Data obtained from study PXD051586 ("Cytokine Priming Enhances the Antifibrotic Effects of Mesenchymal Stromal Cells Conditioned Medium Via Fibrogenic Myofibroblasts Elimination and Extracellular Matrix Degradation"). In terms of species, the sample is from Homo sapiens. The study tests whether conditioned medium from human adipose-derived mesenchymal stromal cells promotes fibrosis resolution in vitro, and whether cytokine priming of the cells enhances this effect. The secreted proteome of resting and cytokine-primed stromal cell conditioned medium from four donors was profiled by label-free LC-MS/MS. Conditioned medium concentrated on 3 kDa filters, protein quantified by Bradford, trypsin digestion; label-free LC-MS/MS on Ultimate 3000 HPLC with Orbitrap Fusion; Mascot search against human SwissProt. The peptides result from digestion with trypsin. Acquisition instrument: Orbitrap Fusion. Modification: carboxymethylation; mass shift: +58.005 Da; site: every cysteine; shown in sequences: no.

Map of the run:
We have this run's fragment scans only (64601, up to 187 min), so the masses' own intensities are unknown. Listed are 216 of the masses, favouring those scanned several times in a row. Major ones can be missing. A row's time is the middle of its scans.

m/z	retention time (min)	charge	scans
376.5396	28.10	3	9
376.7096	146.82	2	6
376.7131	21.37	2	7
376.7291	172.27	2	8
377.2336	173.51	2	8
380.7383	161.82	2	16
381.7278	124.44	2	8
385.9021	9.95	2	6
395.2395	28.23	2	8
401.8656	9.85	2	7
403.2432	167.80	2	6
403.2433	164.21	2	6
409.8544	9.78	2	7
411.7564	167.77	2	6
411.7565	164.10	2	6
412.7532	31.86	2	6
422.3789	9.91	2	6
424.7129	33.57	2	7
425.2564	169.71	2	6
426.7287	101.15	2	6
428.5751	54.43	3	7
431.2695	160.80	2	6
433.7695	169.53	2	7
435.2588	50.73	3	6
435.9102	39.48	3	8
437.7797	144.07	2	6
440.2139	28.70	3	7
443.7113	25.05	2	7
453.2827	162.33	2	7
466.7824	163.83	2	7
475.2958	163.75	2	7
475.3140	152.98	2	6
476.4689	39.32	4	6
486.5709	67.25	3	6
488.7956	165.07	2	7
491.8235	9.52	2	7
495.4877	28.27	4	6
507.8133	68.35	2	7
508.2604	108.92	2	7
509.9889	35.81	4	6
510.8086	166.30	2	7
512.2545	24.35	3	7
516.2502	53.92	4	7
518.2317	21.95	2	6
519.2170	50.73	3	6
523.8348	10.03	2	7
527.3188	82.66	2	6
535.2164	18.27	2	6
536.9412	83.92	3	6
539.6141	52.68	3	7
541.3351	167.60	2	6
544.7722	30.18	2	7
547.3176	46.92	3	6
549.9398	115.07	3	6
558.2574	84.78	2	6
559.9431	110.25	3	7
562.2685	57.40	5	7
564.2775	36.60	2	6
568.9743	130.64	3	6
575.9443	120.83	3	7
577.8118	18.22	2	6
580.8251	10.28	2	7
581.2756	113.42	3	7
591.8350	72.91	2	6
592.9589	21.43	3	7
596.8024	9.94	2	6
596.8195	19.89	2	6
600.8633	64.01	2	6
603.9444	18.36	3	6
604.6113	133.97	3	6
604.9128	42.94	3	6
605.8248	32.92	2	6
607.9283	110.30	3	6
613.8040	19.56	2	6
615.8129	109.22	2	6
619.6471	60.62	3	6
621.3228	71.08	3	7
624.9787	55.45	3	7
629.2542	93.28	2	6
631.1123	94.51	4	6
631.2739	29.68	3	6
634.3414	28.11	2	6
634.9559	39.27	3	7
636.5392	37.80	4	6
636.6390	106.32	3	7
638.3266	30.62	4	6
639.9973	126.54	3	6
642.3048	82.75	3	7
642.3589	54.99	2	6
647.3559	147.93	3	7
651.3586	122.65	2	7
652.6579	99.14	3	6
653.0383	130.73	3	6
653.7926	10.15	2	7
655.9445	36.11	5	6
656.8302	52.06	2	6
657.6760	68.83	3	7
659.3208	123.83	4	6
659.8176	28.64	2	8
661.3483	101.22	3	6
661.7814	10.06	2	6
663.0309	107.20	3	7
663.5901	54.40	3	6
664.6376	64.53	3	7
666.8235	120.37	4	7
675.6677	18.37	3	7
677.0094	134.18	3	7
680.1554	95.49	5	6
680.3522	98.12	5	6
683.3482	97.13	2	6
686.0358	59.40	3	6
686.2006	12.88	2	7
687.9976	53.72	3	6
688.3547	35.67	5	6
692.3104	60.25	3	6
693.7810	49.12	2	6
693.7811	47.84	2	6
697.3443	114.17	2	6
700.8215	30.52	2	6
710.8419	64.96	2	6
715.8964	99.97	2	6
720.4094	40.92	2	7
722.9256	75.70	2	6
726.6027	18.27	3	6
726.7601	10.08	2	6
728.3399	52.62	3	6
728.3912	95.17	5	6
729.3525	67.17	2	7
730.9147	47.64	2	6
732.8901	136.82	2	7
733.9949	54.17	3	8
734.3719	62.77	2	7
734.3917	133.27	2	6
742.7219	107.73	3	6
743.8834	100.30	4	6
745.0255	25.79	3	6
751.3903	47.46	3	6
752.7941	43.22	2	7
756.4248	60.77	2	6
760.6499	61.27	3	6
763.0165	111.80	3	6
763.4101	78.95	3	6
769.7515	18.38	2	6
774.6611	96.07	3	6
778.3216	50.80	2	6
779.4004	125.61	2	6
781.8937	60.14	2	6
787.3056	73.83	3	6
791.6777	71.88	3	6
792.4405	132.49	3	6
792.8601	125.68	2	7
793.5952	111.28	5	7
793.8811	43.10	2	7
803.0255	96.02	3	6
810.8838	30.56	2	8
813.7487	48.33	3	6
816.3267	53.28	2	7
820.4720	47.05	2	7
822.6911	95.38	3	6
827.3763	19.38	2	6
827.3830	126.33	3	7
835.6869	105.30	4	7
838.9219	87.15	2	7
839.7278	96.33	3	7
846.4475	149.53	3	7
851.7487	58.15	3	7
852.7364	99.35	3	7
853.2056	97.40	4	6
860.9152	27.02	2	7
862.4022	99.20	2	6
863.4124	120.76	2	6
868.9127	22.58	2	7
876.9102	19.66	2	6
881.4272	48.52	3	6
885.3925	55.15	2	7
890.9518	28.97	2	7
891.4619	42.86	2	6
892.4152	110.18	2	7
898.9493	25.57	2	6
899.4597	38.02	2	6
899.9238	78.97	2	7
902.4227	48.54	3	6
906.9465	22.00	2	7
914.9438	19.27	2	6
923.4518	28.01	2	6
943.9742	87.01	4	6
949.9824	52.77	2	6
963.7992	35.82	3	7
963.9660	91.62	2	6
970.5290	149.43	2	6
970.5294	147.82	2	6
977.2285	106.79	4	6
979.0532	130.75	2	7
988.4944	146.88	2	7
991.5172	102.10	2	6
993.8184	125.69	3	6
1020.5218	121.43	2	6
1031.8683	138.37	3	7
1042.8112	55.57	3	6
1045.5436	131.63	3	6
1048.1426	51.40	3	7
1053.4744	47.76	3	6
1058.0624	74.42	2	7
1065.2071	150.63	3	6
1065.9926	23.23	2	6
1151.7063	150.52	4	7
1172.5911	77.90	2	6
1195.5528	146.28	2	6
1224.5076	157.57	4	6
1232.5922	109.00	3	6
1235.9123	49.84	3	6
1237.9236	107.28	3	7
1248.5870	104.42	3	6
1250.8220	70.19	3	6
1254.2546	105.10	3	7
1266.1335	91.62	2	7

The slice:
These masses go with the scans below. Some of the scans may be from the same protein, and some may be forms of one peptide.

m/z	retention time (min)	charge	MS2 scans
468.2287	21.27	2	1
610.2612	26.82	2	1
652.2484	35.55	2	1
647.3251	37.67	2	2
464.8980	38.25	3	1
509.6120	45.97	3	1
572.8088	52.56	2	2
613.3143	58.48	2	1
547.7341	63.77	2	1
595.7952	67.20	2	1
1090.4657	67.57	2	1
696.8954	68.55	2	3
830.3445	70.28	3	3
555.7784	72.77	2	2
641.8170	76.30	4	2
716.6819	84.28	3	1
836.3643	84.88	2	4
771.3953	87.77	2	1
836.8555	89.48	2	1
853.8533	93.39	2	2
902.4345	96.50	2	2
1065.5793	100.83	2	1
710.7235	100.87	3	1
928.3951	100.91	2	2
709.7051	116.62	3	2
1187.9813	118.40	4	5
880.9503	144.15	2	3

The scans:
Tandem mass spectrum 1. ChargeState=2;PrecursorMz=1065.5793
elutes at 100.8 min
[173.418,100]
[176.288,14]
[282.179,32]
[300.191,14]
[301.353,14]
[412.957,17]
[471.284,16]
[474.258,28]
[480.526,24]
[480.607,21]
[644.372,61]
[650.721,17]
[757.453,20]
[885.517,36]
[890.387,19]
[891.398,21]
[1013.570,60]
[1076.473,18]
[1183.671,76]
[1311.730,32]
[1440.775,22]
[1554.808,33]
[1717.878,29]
Suggested sequence: LVSIYNEQGIQQIGLELGR
Posterior probability: 0.99
Source protein: Collagen alpha-1(V) chain (COL5A1, P20908)
Marked peaks: y11 at 1183.671; y6 at 644.372; y9 at 1013.570; y8 at 885.517; y14 at 1554.808; y12 at 1311.730; b3-H2O at 282.179; y15 at 1717.878; y13 at 1440.775; y7 at 757.453; b3 at 300.191

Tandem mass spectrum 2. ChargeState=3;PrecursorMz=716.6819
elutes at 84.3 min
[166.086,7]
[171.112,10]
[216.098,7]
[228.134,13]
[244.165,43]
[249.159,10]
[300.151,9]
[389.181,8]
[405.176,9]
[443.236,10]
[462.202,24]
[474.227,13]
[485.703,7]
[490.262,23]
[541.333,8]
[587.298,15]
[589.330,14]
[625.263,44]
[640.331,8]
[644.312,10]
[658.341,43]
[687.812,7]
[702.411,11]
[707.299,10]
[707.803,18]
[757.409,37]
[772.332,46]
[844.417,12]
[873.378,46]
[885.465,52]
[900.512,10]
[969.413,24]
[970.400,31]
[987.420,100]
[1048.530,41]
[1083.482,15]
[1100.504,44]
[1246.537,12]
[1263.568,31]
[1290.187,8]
Suggested sequence: TDKELAVQYLNTFYGCPK
Posterior probability: 0.99
Source protein: 72 kDa type IV collagenase (MMP2, P08253)
Marked peaks: y8 at 987.420; b8 at 885.465; y6 at 772.332; y7 at 873.378; y5 at 625.263; y9 at 1100.504; b6 at 658.341; y2 at 244.165; b9 at 1048.530; b7 at 757.409; y8-NH3 at 970.400; y10 at 1263.568; y8-H2O at 969.413; y4 at 462.202; y9-NH3 at 1083.482; b5 at 587.298; int(VQ) at 228.134; y10-NH3 at 1246.537; b8²⁺ at 443.236; int(AV) at 171.112; y3 at 405.176; b6-H2O at 640.331; int(NT) at 216.098; y8-NH3²⁺ at 485.703

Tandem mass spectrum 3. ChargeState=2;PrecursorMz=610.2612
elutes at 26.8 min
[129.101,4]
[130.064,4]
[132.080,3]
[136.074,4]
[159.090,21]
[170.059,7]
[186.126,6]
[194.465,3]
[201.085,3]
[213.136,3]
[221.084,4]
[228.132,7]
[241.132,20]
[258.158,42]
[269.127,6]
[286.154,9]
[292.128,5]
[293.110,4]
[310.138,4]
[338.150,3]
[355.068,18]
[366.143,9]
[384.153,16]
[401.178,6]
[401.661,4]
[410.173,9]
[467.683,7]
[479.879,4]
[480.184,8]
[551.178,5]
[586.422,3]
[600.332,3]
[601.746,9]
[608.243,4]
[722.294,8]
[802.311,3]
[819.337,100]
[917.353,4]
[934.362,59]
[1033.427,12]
Suggested sequence: WVDPNQGCSR
Posterior probability: 0.99
Source protein: Collagen alpha-1(V) chain (COL5A1, P20908)
Marked peaks: y7 at 819.337; y8 at 934.362; a2 at 258.158; immonium W at 159.090; y9 at 1033.427; y7²⁺ at 410.173; b2 at 286.154; precursor-NH3²⁺ at 601.746; y4 at 480.184; y6 at 722.294; y8²⁺ at 467.683; b3 at 401.178; y7-NH3²⁺ at 401.661; y5 at 608.243; y7-NH3 at 802.311

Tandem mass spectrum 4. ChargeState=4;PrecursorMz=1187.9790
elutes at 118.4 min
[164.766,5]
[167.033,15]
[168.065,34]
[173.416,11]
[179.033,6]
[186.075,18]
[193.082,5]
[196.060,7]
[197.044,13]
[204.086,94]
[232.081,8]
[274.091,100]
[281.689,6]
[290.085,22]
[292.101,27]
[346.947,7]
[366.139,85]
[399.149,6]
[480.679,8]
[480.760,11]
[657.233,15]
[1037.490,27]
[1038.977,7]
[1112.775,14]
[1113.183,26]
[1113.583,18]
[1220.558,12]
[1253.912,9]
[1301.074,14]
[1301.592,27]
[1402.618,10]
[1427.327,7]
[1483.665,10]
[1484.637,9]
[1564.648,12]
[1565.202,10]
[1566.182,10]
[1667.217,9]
Suggested sequence: unidentified

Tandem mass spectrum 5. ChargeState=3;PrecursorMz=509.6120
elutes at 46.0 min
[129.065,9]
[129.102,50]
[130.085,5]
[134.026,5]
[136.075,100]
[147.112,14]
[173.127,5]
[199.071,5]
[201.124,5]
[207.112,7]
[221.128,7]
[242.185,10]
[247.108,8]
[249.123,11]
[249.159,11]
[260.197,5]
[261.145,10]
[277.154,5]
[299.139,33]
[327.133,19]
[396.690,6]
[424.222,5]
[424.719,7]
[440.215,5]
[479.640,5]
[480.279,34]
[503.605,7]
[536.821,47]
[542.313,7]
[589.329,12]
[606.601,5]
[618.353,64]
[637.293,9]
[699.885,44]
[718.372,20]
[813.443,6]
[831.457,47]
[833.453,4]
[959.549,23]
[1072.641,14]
Suggested sequence: GAYYLKLENQSLK
Posterior probability: 0.99
Source protein: 72 kDa type IV collagenase (MMP2, P08253)
Marked peaks: immonium Y at 136.075; y10²⁺ at 618.353; y1-H2O at 129.102; y9²⁺ at 536.821; y7 at 831.457; y11²⁺ at 699.885; y8²⁺ at 480.279; int(YY-CO) at 299.139; y8 at 959.549; y6 at 718.372; int(YY) at 327.133; y9 at 1072.641; y1 at 147.112; y5 at 589.329; int(YL-CO) at 249.159; y2-H2O at 242.185; b2 at 129.065; precursor-H2O³⁺ at 503.605; y7-H2O at 813.443; int(YL) at 277.154; y2 at 260.197; int(SL-CO) at 173.127; int(YYL) at 440.215; int(SL) at 201.124; y1-NH3 at 130.085

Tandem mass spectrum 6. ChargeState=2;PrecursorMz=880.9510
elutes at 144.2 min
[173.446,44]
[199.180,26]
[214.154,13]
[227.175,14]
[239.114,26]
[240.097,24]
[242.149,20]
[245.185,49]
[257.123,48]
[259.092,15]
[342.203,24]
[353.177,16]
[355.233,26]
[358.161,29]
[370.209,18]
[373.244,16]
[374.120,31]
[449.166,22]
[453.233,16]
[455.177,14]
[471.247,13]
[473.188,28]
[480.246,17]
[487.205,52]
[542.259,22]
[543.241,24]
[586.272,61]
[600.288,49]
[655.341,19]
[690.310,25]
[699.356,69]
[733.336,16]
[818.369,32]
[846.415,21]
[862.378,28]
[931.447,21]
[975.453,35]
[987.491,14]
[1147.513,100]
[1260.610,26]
Suggested sequence: ILDEEVFEGDIQQLL
Posterior probability: 0.99
Source protein: Collagen alpha-1(V) chain (COL5A1, P20908)
Marked peaks: b10 at 1147.513; b6 at 699.356; int(LDEE) at 487.205; y2 at 245.185; b5 at 600.288; b8 at 975.453; int(DEE) at 374.120; int(LDE) at 358.161; int(DEEV) at 473.188; a2 at 199.180; y3-H2O at 355.233; b11 at 1260.610; b3 at 342.203; int(FEGD) at 449.166; b7 at 846.415; int(IQQ) at 370.209; b4-H2O at 453.233; y3 at 373.244; b2 at 227.175; b4 at 471.247

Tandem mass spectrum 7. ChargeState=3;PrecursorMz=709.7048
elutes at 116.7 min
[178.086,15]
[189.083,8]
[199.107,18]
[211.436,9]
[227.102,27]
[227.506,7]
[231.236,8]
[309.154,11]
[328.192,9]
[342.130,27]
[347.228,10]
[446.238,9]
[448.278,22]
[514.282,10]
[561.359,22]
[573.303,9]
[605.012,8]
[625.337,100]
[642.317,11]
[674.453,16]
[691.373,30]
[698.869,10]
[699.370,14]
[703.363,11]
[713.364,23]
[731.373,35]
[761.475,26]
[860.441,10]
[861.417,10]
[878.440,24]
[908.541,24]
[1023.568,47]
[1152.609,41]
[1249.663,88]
Suggested sequence: QLYPASAFPEDFSILTTVK
Posterior probability: 0.99
Source protein: Collagen alpha-1(V) chain (COL5A1, P20908)
Marked peaks: y11²⁺ at 625.337; y11 at 1249.663; y9 at 1023.568; y10 at 1152.609; b7 at 731.373; int(PED) at 342.130; int(PE) at 227.102; y7 at 761.475; b8 at 878.440; y8 at 908.541; b7-H2O at 713.364; y4 at 448.278; y5 at 561.359; int(PE-CO) at 199.107; y12²⁺ M+1 at 699.370; b6-H2O at 642.317; y3 at 347.228; y12²⁺ at 698.869; b8-NH3 at 861.417; b5 at 573.303

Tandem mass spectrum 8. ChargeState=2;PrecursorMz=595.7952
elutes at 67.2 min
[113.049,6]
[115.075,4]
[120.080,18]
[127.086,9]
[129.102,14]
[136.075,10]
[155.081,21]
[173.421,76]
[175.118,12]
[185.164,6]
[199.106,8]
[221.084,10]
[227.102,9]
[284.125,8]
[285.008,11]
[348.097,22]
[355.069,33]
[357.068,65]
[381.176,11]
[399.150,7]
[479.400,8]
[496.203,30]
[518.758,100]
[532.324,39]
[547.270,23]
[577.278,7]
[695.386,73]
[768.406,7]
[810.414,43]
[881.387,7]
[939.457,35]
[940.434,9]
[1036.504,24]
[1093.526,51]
Suggested sequence: PGPEDYPLFR
Posterior probability: 0.99
Source protein: Collagen alpha-1(V) chain (COL5A1, P20908)
Marked peaks: y8²⁺ at 518.758; y5 at 695.386; y9 at 1093.526; y6 at 810.414; y4 at 532.324; y7 at 939.457; b5 at 496.203; y8 at 1036.504; y9²⁺ at 547.270; b2 at 155.081; immonium F at 120.080; y1 at 175.118; b4 at 381.176; immonium Y at 136.075; int(PE) at 227.102; a2 at 127.086; int(GPE) at 284.125; int(PE-CO) at 199.106; int(GPED) at 399.150

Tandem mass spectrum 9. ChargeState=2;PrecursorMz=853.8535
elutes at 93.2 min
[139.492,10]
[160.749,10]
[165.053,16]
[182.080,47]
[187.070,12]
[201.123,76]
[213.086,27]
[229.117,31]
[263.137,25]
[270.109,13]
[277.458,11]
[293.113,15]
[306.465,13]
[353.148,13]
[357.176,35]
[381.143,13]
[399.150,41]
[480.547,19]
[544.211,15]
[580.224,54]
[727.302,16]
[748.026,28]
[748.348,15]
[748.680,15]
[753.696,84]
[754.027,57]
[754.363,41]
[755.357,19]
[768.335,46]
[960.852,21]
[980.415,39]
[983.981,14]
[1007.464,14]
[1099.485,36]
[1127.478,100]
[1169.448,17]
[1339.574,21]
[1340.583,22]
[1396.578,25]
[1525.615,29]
Suggested sequence: DLQLCHPDFPDGEY
Posterior probability: 0.99
Source protein: Collagen alpha-1(V) chain (COL5A1, P20908)
Marked peaks: b9 at 1127.478; a2 at 201.123; y5 at 580.224; y1 at 182.080; b6 at 768.335; int(PDGE) at 399.150; b8 at 980.415; a9 at 1099.485; b3 at 357.176; b2 at 229.117; b13 at 1525.615; int(PD) at 213.086; b12 at 1396.578; b11 M+1 at 1340.583; b11 at 1339.574; y6 at 727.302; y2-H2O at 293.113; int(PDG) at 270.109; int(GE) at 187.070

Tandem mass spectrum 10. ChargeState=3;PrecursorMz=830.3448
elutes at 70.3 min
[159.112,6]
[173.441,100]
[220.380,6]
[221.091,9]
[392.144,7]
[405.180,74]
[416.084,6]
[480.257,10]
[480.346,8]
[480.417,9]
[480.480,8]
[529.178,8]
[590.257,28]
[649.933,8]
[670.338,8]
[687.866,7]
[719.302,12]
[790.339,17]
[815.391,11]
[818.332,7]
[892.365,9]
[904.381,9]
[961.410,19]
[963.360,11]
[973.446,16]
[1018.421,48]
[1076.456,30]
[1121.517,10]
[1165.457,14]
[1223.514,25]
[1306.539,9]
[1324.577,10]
Suggested sequence: YGFCPHEALFTM(+15.99)GGNAEGQPCK
Posterior probability: 0.99
Source protein: 72 kDa type IV collagenase (MMP2, P08253)
Marked peaks: y3 at 405.180; y10 at 1018.421; b9 at 1076.456; y5 at 590.257; b10 at 1223.514; y9 at 961.410; y7 at 790.339; y11 at 1165.457; y6 at 719.302; b8 at 963.360; b11 at 1324.577; y8 at 904.381; b11-H2O at 1306.539; b2 at 221.091; b4 at 529.178

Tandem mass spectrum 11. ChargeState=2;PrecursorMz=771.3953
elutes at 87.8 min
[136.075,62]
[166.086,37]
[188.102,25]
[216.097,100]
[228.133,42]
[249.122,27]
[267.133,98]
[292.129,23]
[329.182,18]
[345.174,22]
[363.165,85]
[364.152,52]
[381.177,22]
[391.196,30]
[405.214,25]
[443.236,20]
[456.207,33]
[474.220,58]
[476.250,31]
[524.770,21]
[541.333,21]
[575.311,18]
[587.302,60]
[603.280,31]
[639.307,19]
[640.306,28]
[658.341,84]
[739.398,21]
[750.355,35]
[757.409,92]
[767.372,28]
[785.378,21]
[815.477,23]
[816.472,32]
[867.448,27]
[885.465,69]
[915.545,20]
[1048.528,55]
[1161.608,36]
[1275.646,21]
Against scan 2, the neutral mass is about 606.25 Da lighter. Shared peaks include scan 2's b5, b6, b7, b8, b8²⁺ and b9. Moved by the same mass: scan 2's y6 to 166.086 (y1 here), y7 to 267.133 (y2 here), y8 to 381.177 (y3 here).
Suggested sequence: TDKELAVQYLNTF
Posterior probability: 0.99
Source protein: 72 kDa type IV collagenase (MMP2, P08253)
Marked peaks: int(NT) at 216.097; y2 at 267.133; b7 at 757.409; y3-H2O at 363.165; b6 at 658.341; b8 at 885.465; immonium Y at 136.075; b5 at 587.302; b4 at 474.220; b9 at 1048.528; y3-NH3 at 364.152; int(VQ) at 228.133; y1 at 166.086; b10 at 1161.608; b4-H2O at 456.207; y4-H2O at 476.250; int(VQY) at 391.196; y6-H2O at 767.372; y5-NH3 at 640.306; y2-H2O at 249.122; b8-H2O at 867.448; int(NT-CO) at 188.102; int(QYL) at 405.214; int(QY) at 292.129; y3 at 381.177; b3 at 345.174; b7-H2O at 739.398; b11 at 1275.646; b9²⁺ at 524.770; y6 at 785.378; b8²⁺ at 443.236; y5-H2O at 639.307; int(LNT) at 329.182

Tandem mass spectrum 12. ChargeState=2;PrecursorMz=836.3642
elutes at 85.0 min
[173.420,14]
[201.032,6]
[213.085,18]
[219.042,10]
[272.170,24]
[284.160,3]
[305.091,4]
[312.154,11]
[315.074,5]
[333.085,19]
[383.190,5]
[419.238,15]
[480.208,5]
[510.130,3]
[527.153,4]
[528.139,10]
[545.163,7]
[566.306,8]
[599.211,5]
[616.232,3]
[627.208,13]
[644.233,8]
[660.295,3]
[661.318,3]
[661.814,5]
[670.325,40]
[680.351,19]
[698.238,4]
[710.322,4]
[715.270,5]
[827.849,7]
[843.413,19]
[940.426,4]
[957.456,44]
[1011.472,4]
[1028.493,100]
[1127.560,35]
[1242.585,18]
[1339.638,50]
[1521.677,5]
Suggested sequence: CGNPDVANYNFFPR
Posterior probability: 0.99
Source protein: 72 kDa type IV collagenase (MMP2, P08253)
Marked peaks: y8 at 1028.493; y11 at 1339.638; y7 at 957.456; y11²⁺ at 670.325; y9 at 1127.560; y2 at 272.170; y6 at 843.413; y5 at 680.351; b3 at 333.085; int(PD) at 213.085; y10 at 1242.585; y3 at 419.238; b6-NH3 at 627.208; int(PDV) at 312.154; b2 at 219.042; b5-NH3 at 528.139; y4 at 566.306; b6 at 644.233; precursor-NH3²⁺ at 827.849; b5 at 545.163; b2-H2O at 201.032; b3-H2O at 315.074; int(PDVA) at 383.190; y11-NH3²⁺ at 661.814; b7 at 715.270; b7-NH3 at 698.238; y8-NH3 at 1011.472; b5-H2O at 527.153; a3 at 305.091; y7-NH3 at 940.426; y11-H2O²⁺ at 661.318; int(PDVANY) at 660.295

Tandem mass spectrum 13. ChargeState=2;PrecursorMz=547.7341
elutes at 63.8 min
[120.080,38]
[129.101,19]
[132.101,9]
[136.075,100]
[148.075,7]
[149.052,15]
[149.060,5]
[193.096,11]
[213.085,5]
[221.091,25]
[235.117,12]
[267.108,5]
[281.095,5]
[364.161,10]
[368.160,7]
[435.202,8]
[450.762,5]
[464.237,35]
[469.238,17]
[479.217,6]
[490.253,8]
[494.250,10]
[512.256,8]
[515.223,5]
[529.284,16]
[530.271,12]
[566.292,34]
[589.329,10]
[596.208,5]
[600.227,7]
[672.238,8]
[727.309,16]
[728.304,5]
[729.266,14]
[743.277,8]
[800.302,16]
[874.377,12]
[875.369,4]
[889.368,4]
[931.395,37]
Suggested sequence: YGFCPHEAL
Posterior probability: 0.99
Source protein: 72 kDa type IV collagenase (MMP2, P08253)
Marked peaks: immonium Y at 136.075; immonium F at 120.080; y8 at 931.395; y5 at 566.292; b2 at 221.091; y4 at 469.238; y6 at 727.309; int(PH) at 235.117; y7 at 874.377; a2 at 193.096; y6²⁺ at 364.161; y1 at 132.101; b3 at 368.160; int(HE) at 267.108

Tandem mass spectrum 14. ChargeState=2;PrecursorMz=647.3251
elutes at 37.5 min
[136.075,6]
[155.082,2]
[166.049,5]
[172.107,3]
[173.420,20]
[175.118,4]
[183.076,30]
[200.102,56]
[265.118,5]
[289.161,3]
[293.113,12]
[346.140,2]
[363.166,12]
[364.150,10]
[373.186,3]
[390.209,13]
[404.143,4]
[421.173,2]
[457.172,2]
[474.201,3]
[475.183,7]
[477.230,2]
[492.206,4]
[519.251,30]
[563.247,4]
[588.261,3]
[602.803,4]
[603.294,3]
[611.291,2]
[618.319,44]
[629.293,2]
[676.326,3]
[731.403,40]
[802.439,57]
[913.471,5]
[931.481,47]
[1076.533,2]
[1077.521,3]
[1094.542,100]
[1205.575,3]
Suggested sequence: AQYEALVETNR
Posterior probability: 0.99
Marked peaks: y9 at 1094.542; y7 at 802.439; b2 at 200.102; y8 at 931.481; y5 at 618.319; y6 at 731.403; b2-NH3 at 183.076; y4 at 519.251; y3 at 390.209; int(YE) at 293.113; b3 at 363.166; int(YEA) at 364.150; b4-NH3 at 475.183; immonium Y at 136.075; int(YE-CO) at 265.118; y8-H2O at 913.471; b5 at 563.247; y10-H2O²⁺ at 602.803; y1 at 175.118; b4 at 492.206; y9-NH3 at 1077.521; b6 at 676.326; a2 at 172.107; y10-NH3 at 1205.575; y2 at 289.161; y10-NH3²⁺ at 603.294; y3-NH3 at 373.186; b4-H2O at 474.201; b3-NH3 at 346.140; y9-H2O at 1076.533; int(QYE) at 421.173; int(YEAL) at 477.230

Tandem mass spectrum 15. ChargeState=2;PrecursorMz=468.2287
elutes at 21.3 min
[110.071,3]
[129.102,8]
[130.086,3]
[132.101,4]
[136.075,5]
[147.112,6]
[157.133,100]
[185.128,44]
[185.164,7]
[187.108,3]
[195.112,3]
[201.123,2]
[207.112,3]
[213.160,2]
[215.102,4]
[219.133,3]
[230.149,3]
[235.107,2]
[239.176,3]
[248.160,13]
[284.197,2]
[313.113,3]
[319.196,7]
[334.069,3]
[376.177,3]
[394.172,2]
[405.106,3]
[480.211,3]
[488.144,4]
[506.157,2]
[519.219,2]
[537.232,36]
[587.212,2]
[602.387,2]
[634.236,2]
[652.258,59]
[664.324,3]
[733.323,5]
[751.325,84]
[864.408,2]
Suggested sequence: ALVDGCATK
Posterior probability: 0.99
Source protein: Collagen alpha-1(V) chain (COL5A1, P20908)
Marked peaks: a2 at 157.133; y7 at 751.325; y6 at 652.258; b2 at 185.128; y5 at 537.232; y2 at 248.160; y1-H2O at 129.102; y3 at 319.196; int(LV-CO) at 185.164; y1 at 147.112; y7-H2O at 733.323; int(VD) at 215.102; int(DGC) at 334.069; int(VD-CO) at 187.108; y4 at 480.211; int(DGCA) at 405.106; y1-NH3 at 130.086; y2-H2O at 230.149; y5-H2O at 519.219; b3 at 284.197; y8 at 864.408; int(LV) at 213.160

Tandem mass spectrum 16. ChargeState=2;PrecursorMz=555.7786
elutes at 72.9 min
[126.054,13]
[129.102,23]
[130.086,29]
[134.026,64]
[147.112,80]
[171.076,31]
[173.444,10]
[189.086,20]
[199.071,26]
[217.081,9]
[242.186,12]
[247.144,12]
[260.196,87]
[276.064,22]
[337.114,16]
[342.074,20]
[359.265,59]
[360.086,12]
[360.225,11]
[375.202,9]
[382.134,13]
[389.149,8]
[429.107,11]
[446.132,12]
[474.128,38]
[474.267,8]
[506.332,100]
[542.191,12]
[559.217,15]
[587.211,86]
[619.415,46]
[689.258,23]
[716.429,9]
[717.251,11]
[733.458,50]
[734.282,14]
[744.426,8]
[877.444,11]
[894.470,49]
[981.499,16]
Suggested sequence: ESCNLFVLK
Posterior probability: 0.99
Source protein: 72 kDa type IV collagenase (MMP2, P08253)
Marked peaks: y4 at 506.332; y2 at 260.196; b5-H2O at 587.211; y1 at 147.112; y3 at 359.265; y6 at 733.458; y7 at 894.470; y5 at 619.415; b4-H2O at 474.128; y1-NH3 at 130.086; b2-H2O at 199.071; y1-H2O at 129.102; int(CN) at 276.064; a2 at 189.086; y8 at 981.499; b6-H2O at 734.282; y2-H2O at 242.186; int(FV) at 247.144; b3-H2O at 360.086; int(LFV) at 360.225; y7-NH3 at 877.444; y6-NH3 at 716.429; b2 at 217.081; int(NLF) at 375.202; int(CNL) at 389.149; int(NLFV) at 474.267

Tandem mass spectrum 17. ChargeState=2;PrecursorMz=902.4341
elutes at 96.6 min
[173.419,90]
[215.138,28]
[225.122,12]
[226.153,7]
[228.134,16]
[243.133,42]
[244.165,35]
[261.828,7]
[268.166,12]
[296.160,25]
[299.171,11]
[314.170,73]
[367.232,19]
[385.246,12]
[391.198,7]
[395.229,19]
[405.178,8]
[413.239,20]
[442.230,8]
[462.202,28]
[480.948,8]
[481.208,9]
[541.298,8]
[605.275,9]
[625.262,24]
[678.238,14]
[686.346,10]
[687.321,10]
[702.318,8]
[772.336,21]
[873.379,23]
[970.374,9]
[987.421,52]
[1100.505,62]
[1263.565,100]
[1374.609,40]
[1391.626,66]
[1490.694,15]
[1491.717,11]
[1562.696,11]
Against scan 2, this peptide measures about 344.17 Da lighter. Recurring here: that scan's y3, y4, y5, y6, y7, y8, y9 and y10. Shifted by that mass: that scan's b5 to 243.133 (b2 here), b6 to 314.170 (b3 here), b7 to 413.239 (b4 here), b8 to 541.298 (b5 here).
Suggested sequence: ELAVQYLNTFYGCPK
Posterior probability: 0.99
Source protein: 72 kDa type IV collagenase (MMP2, P08253)
Marked peaks: y10 at 1263.565; b3 at 314.170; y11 at 1391.626; y9 at 1100.505; y8 at 987.421; b2 at 243.133; y11-NH3 at 1374.609; y2 at 244.165; y4 at 462.202; a2 at 215.138; b3-H2O at 296.160; y5 at 625.262; y7 at 873.379; y6 at 772.336; b4 at 413.239; b4-H2O at 395.229; int(VQ) at 228.134; y12 at 1490.694; b2-H2O at 225.122; a4 at 385.246; int(AVQ) at 299.171; b6-H2O at 686.346; b5 at 541.298; y3 at 405.178; int(VQY) at 391.198; y2-H2O at 226.153

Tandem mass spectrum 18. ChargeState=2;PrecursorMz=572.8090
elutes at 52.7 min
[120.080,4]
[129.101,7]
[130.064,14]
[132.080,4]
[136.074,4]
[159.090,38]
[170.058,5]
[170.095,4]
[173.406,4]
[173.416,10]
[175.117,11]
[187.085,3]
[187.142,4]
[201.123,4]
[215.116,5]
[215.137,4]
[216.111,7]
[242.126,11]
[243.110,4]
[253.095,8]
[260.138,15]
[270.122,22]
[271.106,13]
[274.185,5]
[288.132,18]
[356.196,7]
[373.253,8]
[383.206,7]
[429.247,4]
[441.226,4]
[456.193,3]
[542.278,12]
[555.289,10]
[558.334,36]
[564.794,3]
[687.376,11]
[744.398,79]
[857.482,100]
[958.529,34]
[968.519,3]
Suggested sequence: WTLGEGQVVR
Posterior probability: 0.99
Source protein: 72 kDa type IV collagenase (MMP2, P08253)
Marked peaks: y8 at 857.482; y7 at 744.398; immonium W at 159.090; y5 at 558.334; y9 at 958.529; b2-H2O at 270.122; b2 at 288.132; a2 at 260.138; y1 at 175.117; y6 at 687.376; y3 at 373.253; b3-H2O at 383.206; y2 at 274.185; y8²⁺ at 429.247; int(TL-CO) at 187.142; int(TL) at 215.137

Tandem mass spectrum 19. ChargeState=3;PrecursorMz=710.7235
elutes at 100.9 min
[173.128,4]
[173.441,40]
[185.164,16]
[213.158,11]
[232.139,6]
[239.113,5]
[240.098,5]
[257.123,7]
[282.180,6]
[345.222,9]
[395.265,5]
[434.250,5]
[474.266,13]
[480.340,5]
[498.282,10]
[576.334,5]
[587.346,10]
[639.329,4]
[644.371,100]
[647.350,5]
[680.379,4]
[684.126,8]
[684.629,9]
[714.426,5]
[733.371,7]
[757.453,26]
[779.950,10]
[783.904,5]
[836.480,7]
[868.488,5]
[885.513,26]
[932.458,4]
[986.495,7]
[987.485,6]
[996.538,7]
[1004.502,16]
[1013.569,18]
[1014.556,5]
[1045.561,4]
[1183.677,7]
Same neutral mass as scan 1, in a different charge state and at about the same time. The peaks in common include scan 1's y6, y7, y8, y9 and y11.
Suggested sequence: LVSIYNEQGIQQIGLELGR
Posterior probability: 0.99
Source protein: Collagen alpha-1(V) chain (COL5A1, P20908)
Marked peaks: y6 at 644.371; y8 at 885.513; y7 at 757.453; y9 at 1013.569; b9 at 1004.502; a2 at 185.164; y4 at 474.266; b2 at 213.158; y5 at 587.346; y9-H2O²⁺ at 498.282; y3 at 345.222; y9-NH3 at 996.538; int(QQ) at 257.123; b9-H2O at 986.495; y11 at 1183.677; b9-NH3 at 987.485; y2 at 232.139; b3-H2O at 282.180; y8-H2O²⁺ at 434.250; b5 at 576.334; y8-NH3 at 868.488; b4-H2O at 395.265

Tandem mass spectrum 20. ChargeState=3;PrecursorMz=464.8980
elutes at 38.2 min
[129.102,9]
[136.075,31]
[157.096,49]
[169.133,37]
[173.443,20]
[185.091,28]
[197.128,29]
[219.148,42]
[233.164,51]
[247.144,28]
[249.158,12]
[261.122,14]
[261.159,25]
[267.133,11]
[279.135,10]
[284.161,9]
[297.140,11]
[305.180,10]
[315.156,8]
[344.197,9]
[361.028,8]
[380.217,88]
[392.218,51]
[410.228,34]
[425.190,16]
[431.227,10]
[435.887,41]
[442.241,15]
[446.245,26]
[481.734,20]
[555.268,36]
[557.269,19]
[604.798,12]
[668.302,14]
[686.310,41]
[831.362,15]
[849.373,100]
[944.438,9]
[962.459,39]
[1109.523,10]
Suggested sequence: SPVFLYEDHTGK
Posterior probability: 0.99
Source protein: Collagen alpha-1(V) chain (COL5A1, P20908)
Marked peaks: y7 at 849.373; int(FL-CO) at 233.164; a2 at 157.096; int(VF-CO) at 219.148; y11³⁺ at 435.887; y6 at 686.310; y8 at 962.459; int(PV-CO) at 169.133; y9²⁺ at 555.268; immonium Y at 136.075; int(PV) at 197.128; int(VF) at 247.144; b2 at 185.091; int(FL) at 261.159; y8²⁺ at 481.734; y5 at 557.269; y7²⁺ at 425.190; y7-H2O at 831.362; y4 at 442.241; y6-H2O at 668.302; y10²⁺ at 604.798; y5²⁺ at 279.135; y9 at 1109.523; y3 at 305.180; b4 at 431.227; int(PVF) at 344.197; y1-H2O at 129.102; b3 at 284.161; y8-H2O at 944.438

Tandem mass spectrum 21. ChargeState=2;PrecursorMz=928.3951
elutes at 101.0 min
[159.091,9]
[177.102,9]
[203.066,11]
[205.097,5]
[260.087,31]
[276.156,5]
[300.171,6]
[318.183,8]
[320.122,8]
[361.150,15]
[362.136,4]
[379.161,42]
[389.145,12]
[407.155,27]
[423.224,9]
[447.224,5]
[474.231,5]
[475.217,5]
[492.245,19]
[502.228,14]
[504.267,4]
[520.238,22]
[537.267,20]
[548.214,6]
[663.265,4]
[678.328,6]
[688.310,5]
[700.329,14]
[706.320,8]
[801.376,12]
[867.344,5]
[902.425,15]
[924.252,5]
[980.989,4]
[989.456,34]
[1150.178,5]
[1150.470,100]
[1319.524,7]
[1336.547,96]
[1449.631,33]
Suggested sequence: SDGFLWCSTTYNFEK
Posterior probability: 0.99
Source protein: 72 kDa type IV collagenase (MMP2, P08253)
Marked peaks: y9 at 1150.470; y10 at 1336.547; a4 at 379.161; y8 at 989.456; y11 at 1449.631; b3 at 260.087; b4 at 407.155; b5 at 520.238; y4 at 537.267; a5 at 492.245; y7 at 902.425; y5 at 700.329; b5-H2O at 502.228; b4-H2O at 389.145; y6 at 801.376; b2 at 203.066; y3 at 423.224; immonium W at 159.091; int(GF-CO) at 177.102; b6 at 706.320; int(DGF) at 320.122; int(GFL) at 318.183; b11 at 1319.524; int(LWCS) at 548.214; int(LW) at 300.171; a6 at 678.328; b6-H2O at 688.310; int(GF) at 205.097; y2 at 276.156

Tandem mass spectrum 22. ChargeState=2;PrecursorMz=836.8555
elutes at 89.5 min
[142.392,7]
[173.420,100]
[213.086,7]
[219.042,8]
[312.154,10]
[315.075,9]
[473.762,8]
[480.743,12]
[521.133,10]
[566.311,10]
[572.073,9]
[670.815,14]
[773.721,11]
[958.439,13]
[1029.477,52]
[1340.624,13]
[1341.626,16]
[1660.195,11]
Against scan 12, this peptide measures about 0.98 Da heavier. Recurring here: scan 12's b2 and y4. Moved by the same mass, divided by the ion's charge: scan 12's y7 to 958.439, y8 to 1029.477, y11 to 1340.624, y11²⁺ to 670.815.
Suggested sequence: CGNPDVANYN(+0.98)FFPR
Posterior probability: 0.65
Runners-up: CGNPDVAN(+0.98)YNFFPR, probability 0.25
Source protein: 72 kDa type IV collagenase (MMP2, P08253)
Marked peaks (top candidate): y8 at 1029.477; y11 M+1 at 1341.626; y11²⁺ at 670.815; y11 at 1340.624; y7 at 958.439; y4 at 566.311; int(PDV) at 312.154; b3-H2O at 315.075; b2 at 219.042

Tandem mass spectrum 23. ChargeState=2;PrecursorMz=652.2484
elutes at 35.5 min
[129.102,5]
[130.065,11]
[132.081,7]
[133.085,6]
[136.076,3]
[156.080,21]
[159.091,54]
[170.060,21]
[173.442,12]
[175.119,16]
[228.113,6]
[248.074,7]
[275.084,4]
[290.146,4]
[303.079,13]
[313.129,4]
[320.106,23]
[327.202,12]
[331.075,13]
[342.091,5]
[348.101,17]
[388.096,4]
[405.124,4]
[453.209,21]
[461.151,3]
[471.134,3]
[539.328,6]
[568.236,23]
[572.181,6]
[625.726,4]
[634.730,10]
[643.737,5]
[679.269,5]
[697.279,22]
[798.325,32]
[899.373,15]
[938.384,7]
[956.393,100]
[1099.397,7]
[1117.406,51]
Suggested sequence: WCGTTEDYDR
Posterior probability: 0.99
Source protein: 72 kDa type IV collagenase (MMP2, P08253)
Marked peaks: y8 at 956.393; immonium W at 159.091; y9 at 1117.406; y6 at 798.325; a2 at 320.106; y4 at 568.236; y5 at 697.279; y3 at 453.209; b2 at 348.101; y1 at 175.119; y7 at 899.373; y8-H2O at 938.384; y9-H2O at 1099.397; precursor-NH3²⁺ at 643.737; y5-H2O at 679.269; y2 at 290.146; b3 at 405.124; immonium Y at 136.076

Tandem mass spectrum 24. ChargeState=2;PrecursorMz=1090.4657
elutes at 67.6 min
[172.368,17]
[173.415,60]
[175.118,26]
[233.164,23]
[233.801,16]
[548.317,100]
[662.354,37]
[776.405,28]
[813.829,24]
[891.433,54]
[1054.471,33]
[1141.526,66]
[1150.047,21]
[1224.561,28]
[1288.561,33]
Suggested sequence: FLGSNDEEM(+15.99)SYDNNPYIR
Posterior probability: 0.90
Source protein: Collagen alpha-1(V) chain (COL5A1, P20908)
Marked peaks: y4 at 548.317; y9 at 1141.526; y7 at 891.433; y5 at 662.354; y10 at 1288.561; y10-CH4SO at 1224.561; y6 at 776.405; y1 at 175.118; a2 at 233.164

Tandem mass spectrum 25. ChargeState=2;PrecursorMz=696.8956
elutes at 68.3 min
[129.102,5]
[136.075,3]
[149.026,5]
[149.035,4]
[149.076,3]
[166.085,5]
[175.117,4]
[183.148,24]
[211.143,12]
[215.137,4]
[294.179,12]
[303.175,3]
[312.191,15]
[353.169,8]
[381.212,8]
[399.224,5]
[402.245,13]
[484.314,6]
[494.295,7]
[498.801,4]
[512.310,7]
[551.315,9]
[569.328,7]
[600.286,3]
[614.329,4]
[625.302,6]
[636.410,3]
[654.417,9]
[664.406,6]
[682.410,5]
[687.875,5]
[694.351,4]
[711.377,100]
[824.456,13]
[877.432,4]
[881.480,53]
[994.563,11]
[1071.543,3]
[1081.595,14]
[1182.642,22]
Suggested sequence: PLTSLGLPPDVQR
Posterior probability: 0.99
Source protein: 72 kDa type IV collagenase (MMP2, P08253)
Marked peaks: y6 at 711.377; y8 at 881.480; a2 at 183.148; y11 at 1182.642; b3 at 312.191; y10 at 1081.595; y3 at 402.245; y7 at 824.456; b3-H2O at 294.179; b2 at 211.143; y9 at 994.563; a7 at 654.417; b6-H2O at 551.315; b4-H2O at 381.212; b5-H2O at 494.295; b5 at 512.310; b6 at 569.328; a5 at 484.314; b7-H2O at 664.406; b7 at 682.410; b4 at 399.224; y5 at 614.329; int(LT) at 215.137; y6-NH3 at 694.351; y1 at 175.117; y2 at 303.175

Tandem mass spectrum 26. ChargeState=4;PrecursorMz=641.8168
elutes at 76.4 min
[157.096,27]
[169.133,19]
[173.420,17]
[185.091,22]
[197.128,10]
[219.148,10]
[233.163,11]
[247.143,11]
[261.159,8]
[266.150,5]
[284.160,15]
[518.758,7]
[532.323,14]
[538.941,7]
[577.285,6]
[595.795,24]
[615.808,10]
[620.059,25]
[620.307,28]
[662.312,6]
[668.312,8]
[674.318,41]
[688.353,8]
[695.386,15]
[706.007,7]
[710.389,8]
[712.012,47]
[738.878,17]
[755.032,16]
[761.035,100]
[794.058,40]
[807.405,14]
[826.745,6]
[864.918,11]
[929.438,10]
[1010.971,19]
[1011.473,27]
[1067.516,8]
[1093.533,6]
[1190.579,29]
Compared with scan 20, the neutral mass is about 1171.57 Da heavier. Recurring here: scan 20's b2 and b3. Moved by the same mass, divided by the ion's charge: that scan's y5²⁺ to 864.918 (y15²⁺ here), y7²⁺ to 1010.971 (y17²⁺ here), y8²⁺ to 1067.516 (y18²⁺ here).
Suggested sequence: SPVFLYEDHTGKPGPEDYPLFR
Posterior probability: 0.99
Source protein: Collagen alpha-1(V) chain (COL5A1, P20908)
Marked peaks: y19³⁺ at 761.035; y18³⁺ at 712.012; y17³⁺ at 674.318; y20³⁺ at 794.058; y10 at 1190.579; y21⁴⁺ M+1 at 620.307; y17²⁺ M+1 at 1011.473; a2 at 157.096; y21⁴⁺ at 620.059; y10²⁺ at 595.795; b2 at 185.091; int(PV-CO) at 169.133; y17²⁺ at 1010.971; y13²⁺ at 738.878; y5 at 695.386; b3 at 284.160; y14²⁺ at 807.405; y4 at 532.323; int(VF) at 247.143; y15²⁺ at 864.918; int(FL-CO) at 233.163; y16²⁺ at 929.438; int(VF-CO) at 219.148; int(PV) at 197.128; y12²⁺ at 688.353; y18²⁺ at 1067.516; int(FL) at 261.159; y8²⁺ at 518.758; y9 at 1093.533; b3-H2O at 266.150

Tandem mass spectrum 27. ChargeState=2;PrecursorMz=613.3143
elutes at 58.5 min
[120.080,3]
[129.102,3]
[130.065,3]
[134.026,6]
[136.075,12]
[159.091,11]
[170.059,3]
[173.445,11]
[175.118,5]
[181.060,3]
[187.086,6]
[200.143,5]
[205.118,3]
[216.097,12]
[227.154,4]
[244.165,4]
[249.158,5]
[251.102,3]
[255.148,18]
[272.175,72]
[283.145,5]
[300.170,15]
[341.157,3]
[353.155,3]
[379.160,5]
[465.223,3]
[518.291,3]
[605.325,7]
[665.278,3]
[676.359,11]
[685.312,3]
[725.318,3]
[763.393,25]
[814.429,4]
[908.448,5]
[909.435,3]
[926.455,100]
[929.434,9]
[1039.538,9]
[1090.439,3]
Suggested sequence: WIYSASTLER
Posterior probability: 0.99
Source protein: 72 kDa type IV collagenase (MMP2, P08253)
Marked peaks: y8 at 926.455; a2 at 272.175; y7 at 763.393; b2 at 300.170; immonium Y at 136.075; immonium W at 159.091; y6 at 676.359; y9 at 1039.538; y5 at 605.325; y1 at 175.118; y8-H2O at 908.448; y8-NH3 at 909.435; y4 at 518.291; int(YS) at 251.102

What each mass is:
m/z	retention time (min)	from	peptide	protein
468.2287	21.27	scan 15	ALVDGCATK	COL5A1
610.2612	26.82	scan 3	WVDPNQGCSR	COL5A1
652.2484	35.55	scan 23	WCGTTEDYDR	MMP2
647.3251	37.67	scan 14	AQYEALVETNR	-
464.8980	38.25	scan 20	SPVFLYEDHTGK	COL5A1
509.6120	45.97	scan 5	GAYYLKLENQSLK	MMP2
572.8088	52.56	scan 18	WTLGEGQVVR	MMP2
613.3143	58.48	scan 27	WIYSASTLER	MMP2
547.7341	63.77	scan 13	YGFCPHEAL	MMP2
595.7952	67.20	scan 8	PGPEDYPLFR	COL5A1
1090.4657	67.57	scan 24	FLGSNDEEM(+15.99)SYDNNPYIR	COL5A1
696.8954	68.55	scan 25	PLTSLGLPPDVQR	MMP2
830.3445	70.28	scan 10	YGFCPHEALFTM(+15.99)GGNAEGQPCK	MMP2
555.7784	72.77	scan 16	ESCNLFVLK	MMP2
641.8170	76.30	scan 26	SPVFLYEDHTGKPGPEDYPLFR	COL5A1
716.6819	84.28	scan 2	TDKELAVQYLNTFYGCPK	MMP2
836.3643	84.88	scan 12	CGNPDVANYNFFPR	MMP2
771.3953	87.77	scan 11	TDKELAVQYLNTF	MMP2
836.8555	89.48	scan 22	CGNPDVANYN(+0.98)FFPR (site uncertain)	MMP2
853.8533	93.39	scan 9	DLQLCHPDFPDGEY	COL5A1
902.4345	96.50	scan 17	ELAVQYLNTFYGCPK	MMP2
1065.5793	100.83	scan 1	LVSIYNEQGIQQIGLELGR	COL5A1
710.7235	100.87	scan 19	LVSIYNEQGIQQIGLELGR	COL5A1
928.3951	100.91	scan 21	SDGFLWCSTTYNFEK	MMP2
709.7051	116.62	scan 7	QLYPASAFPEDFSILTTVK	COL5A1
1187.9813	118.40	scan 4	unknown	-
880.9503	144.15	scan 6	ILDEEVFEGDIQQLL	COL5A1

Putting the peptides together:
- Scans 1, 3, 6, 7, 8, 9, 15, 19, 20, 24 and 26: 10 peptides of Collagen alpha-1(V) chain (COL5A1, P20908). These scans cover residues 89-107, 116-156, 211-225, 1641-1664 and 1766-1792 of its 1838 residues.
- Scans 2, 5, 10, 11, 12, 13, 16, 17, 18, 21, 22, 23, 25 and 27: 13 peptides of 72 kDa type IV collagenase (MMP2, P08253). These scans cover residues 45-71, 102-115, 213-222, 253-267, 271-292, 316-325, 541-550, 555-567 and 634-646 of its 660 residues.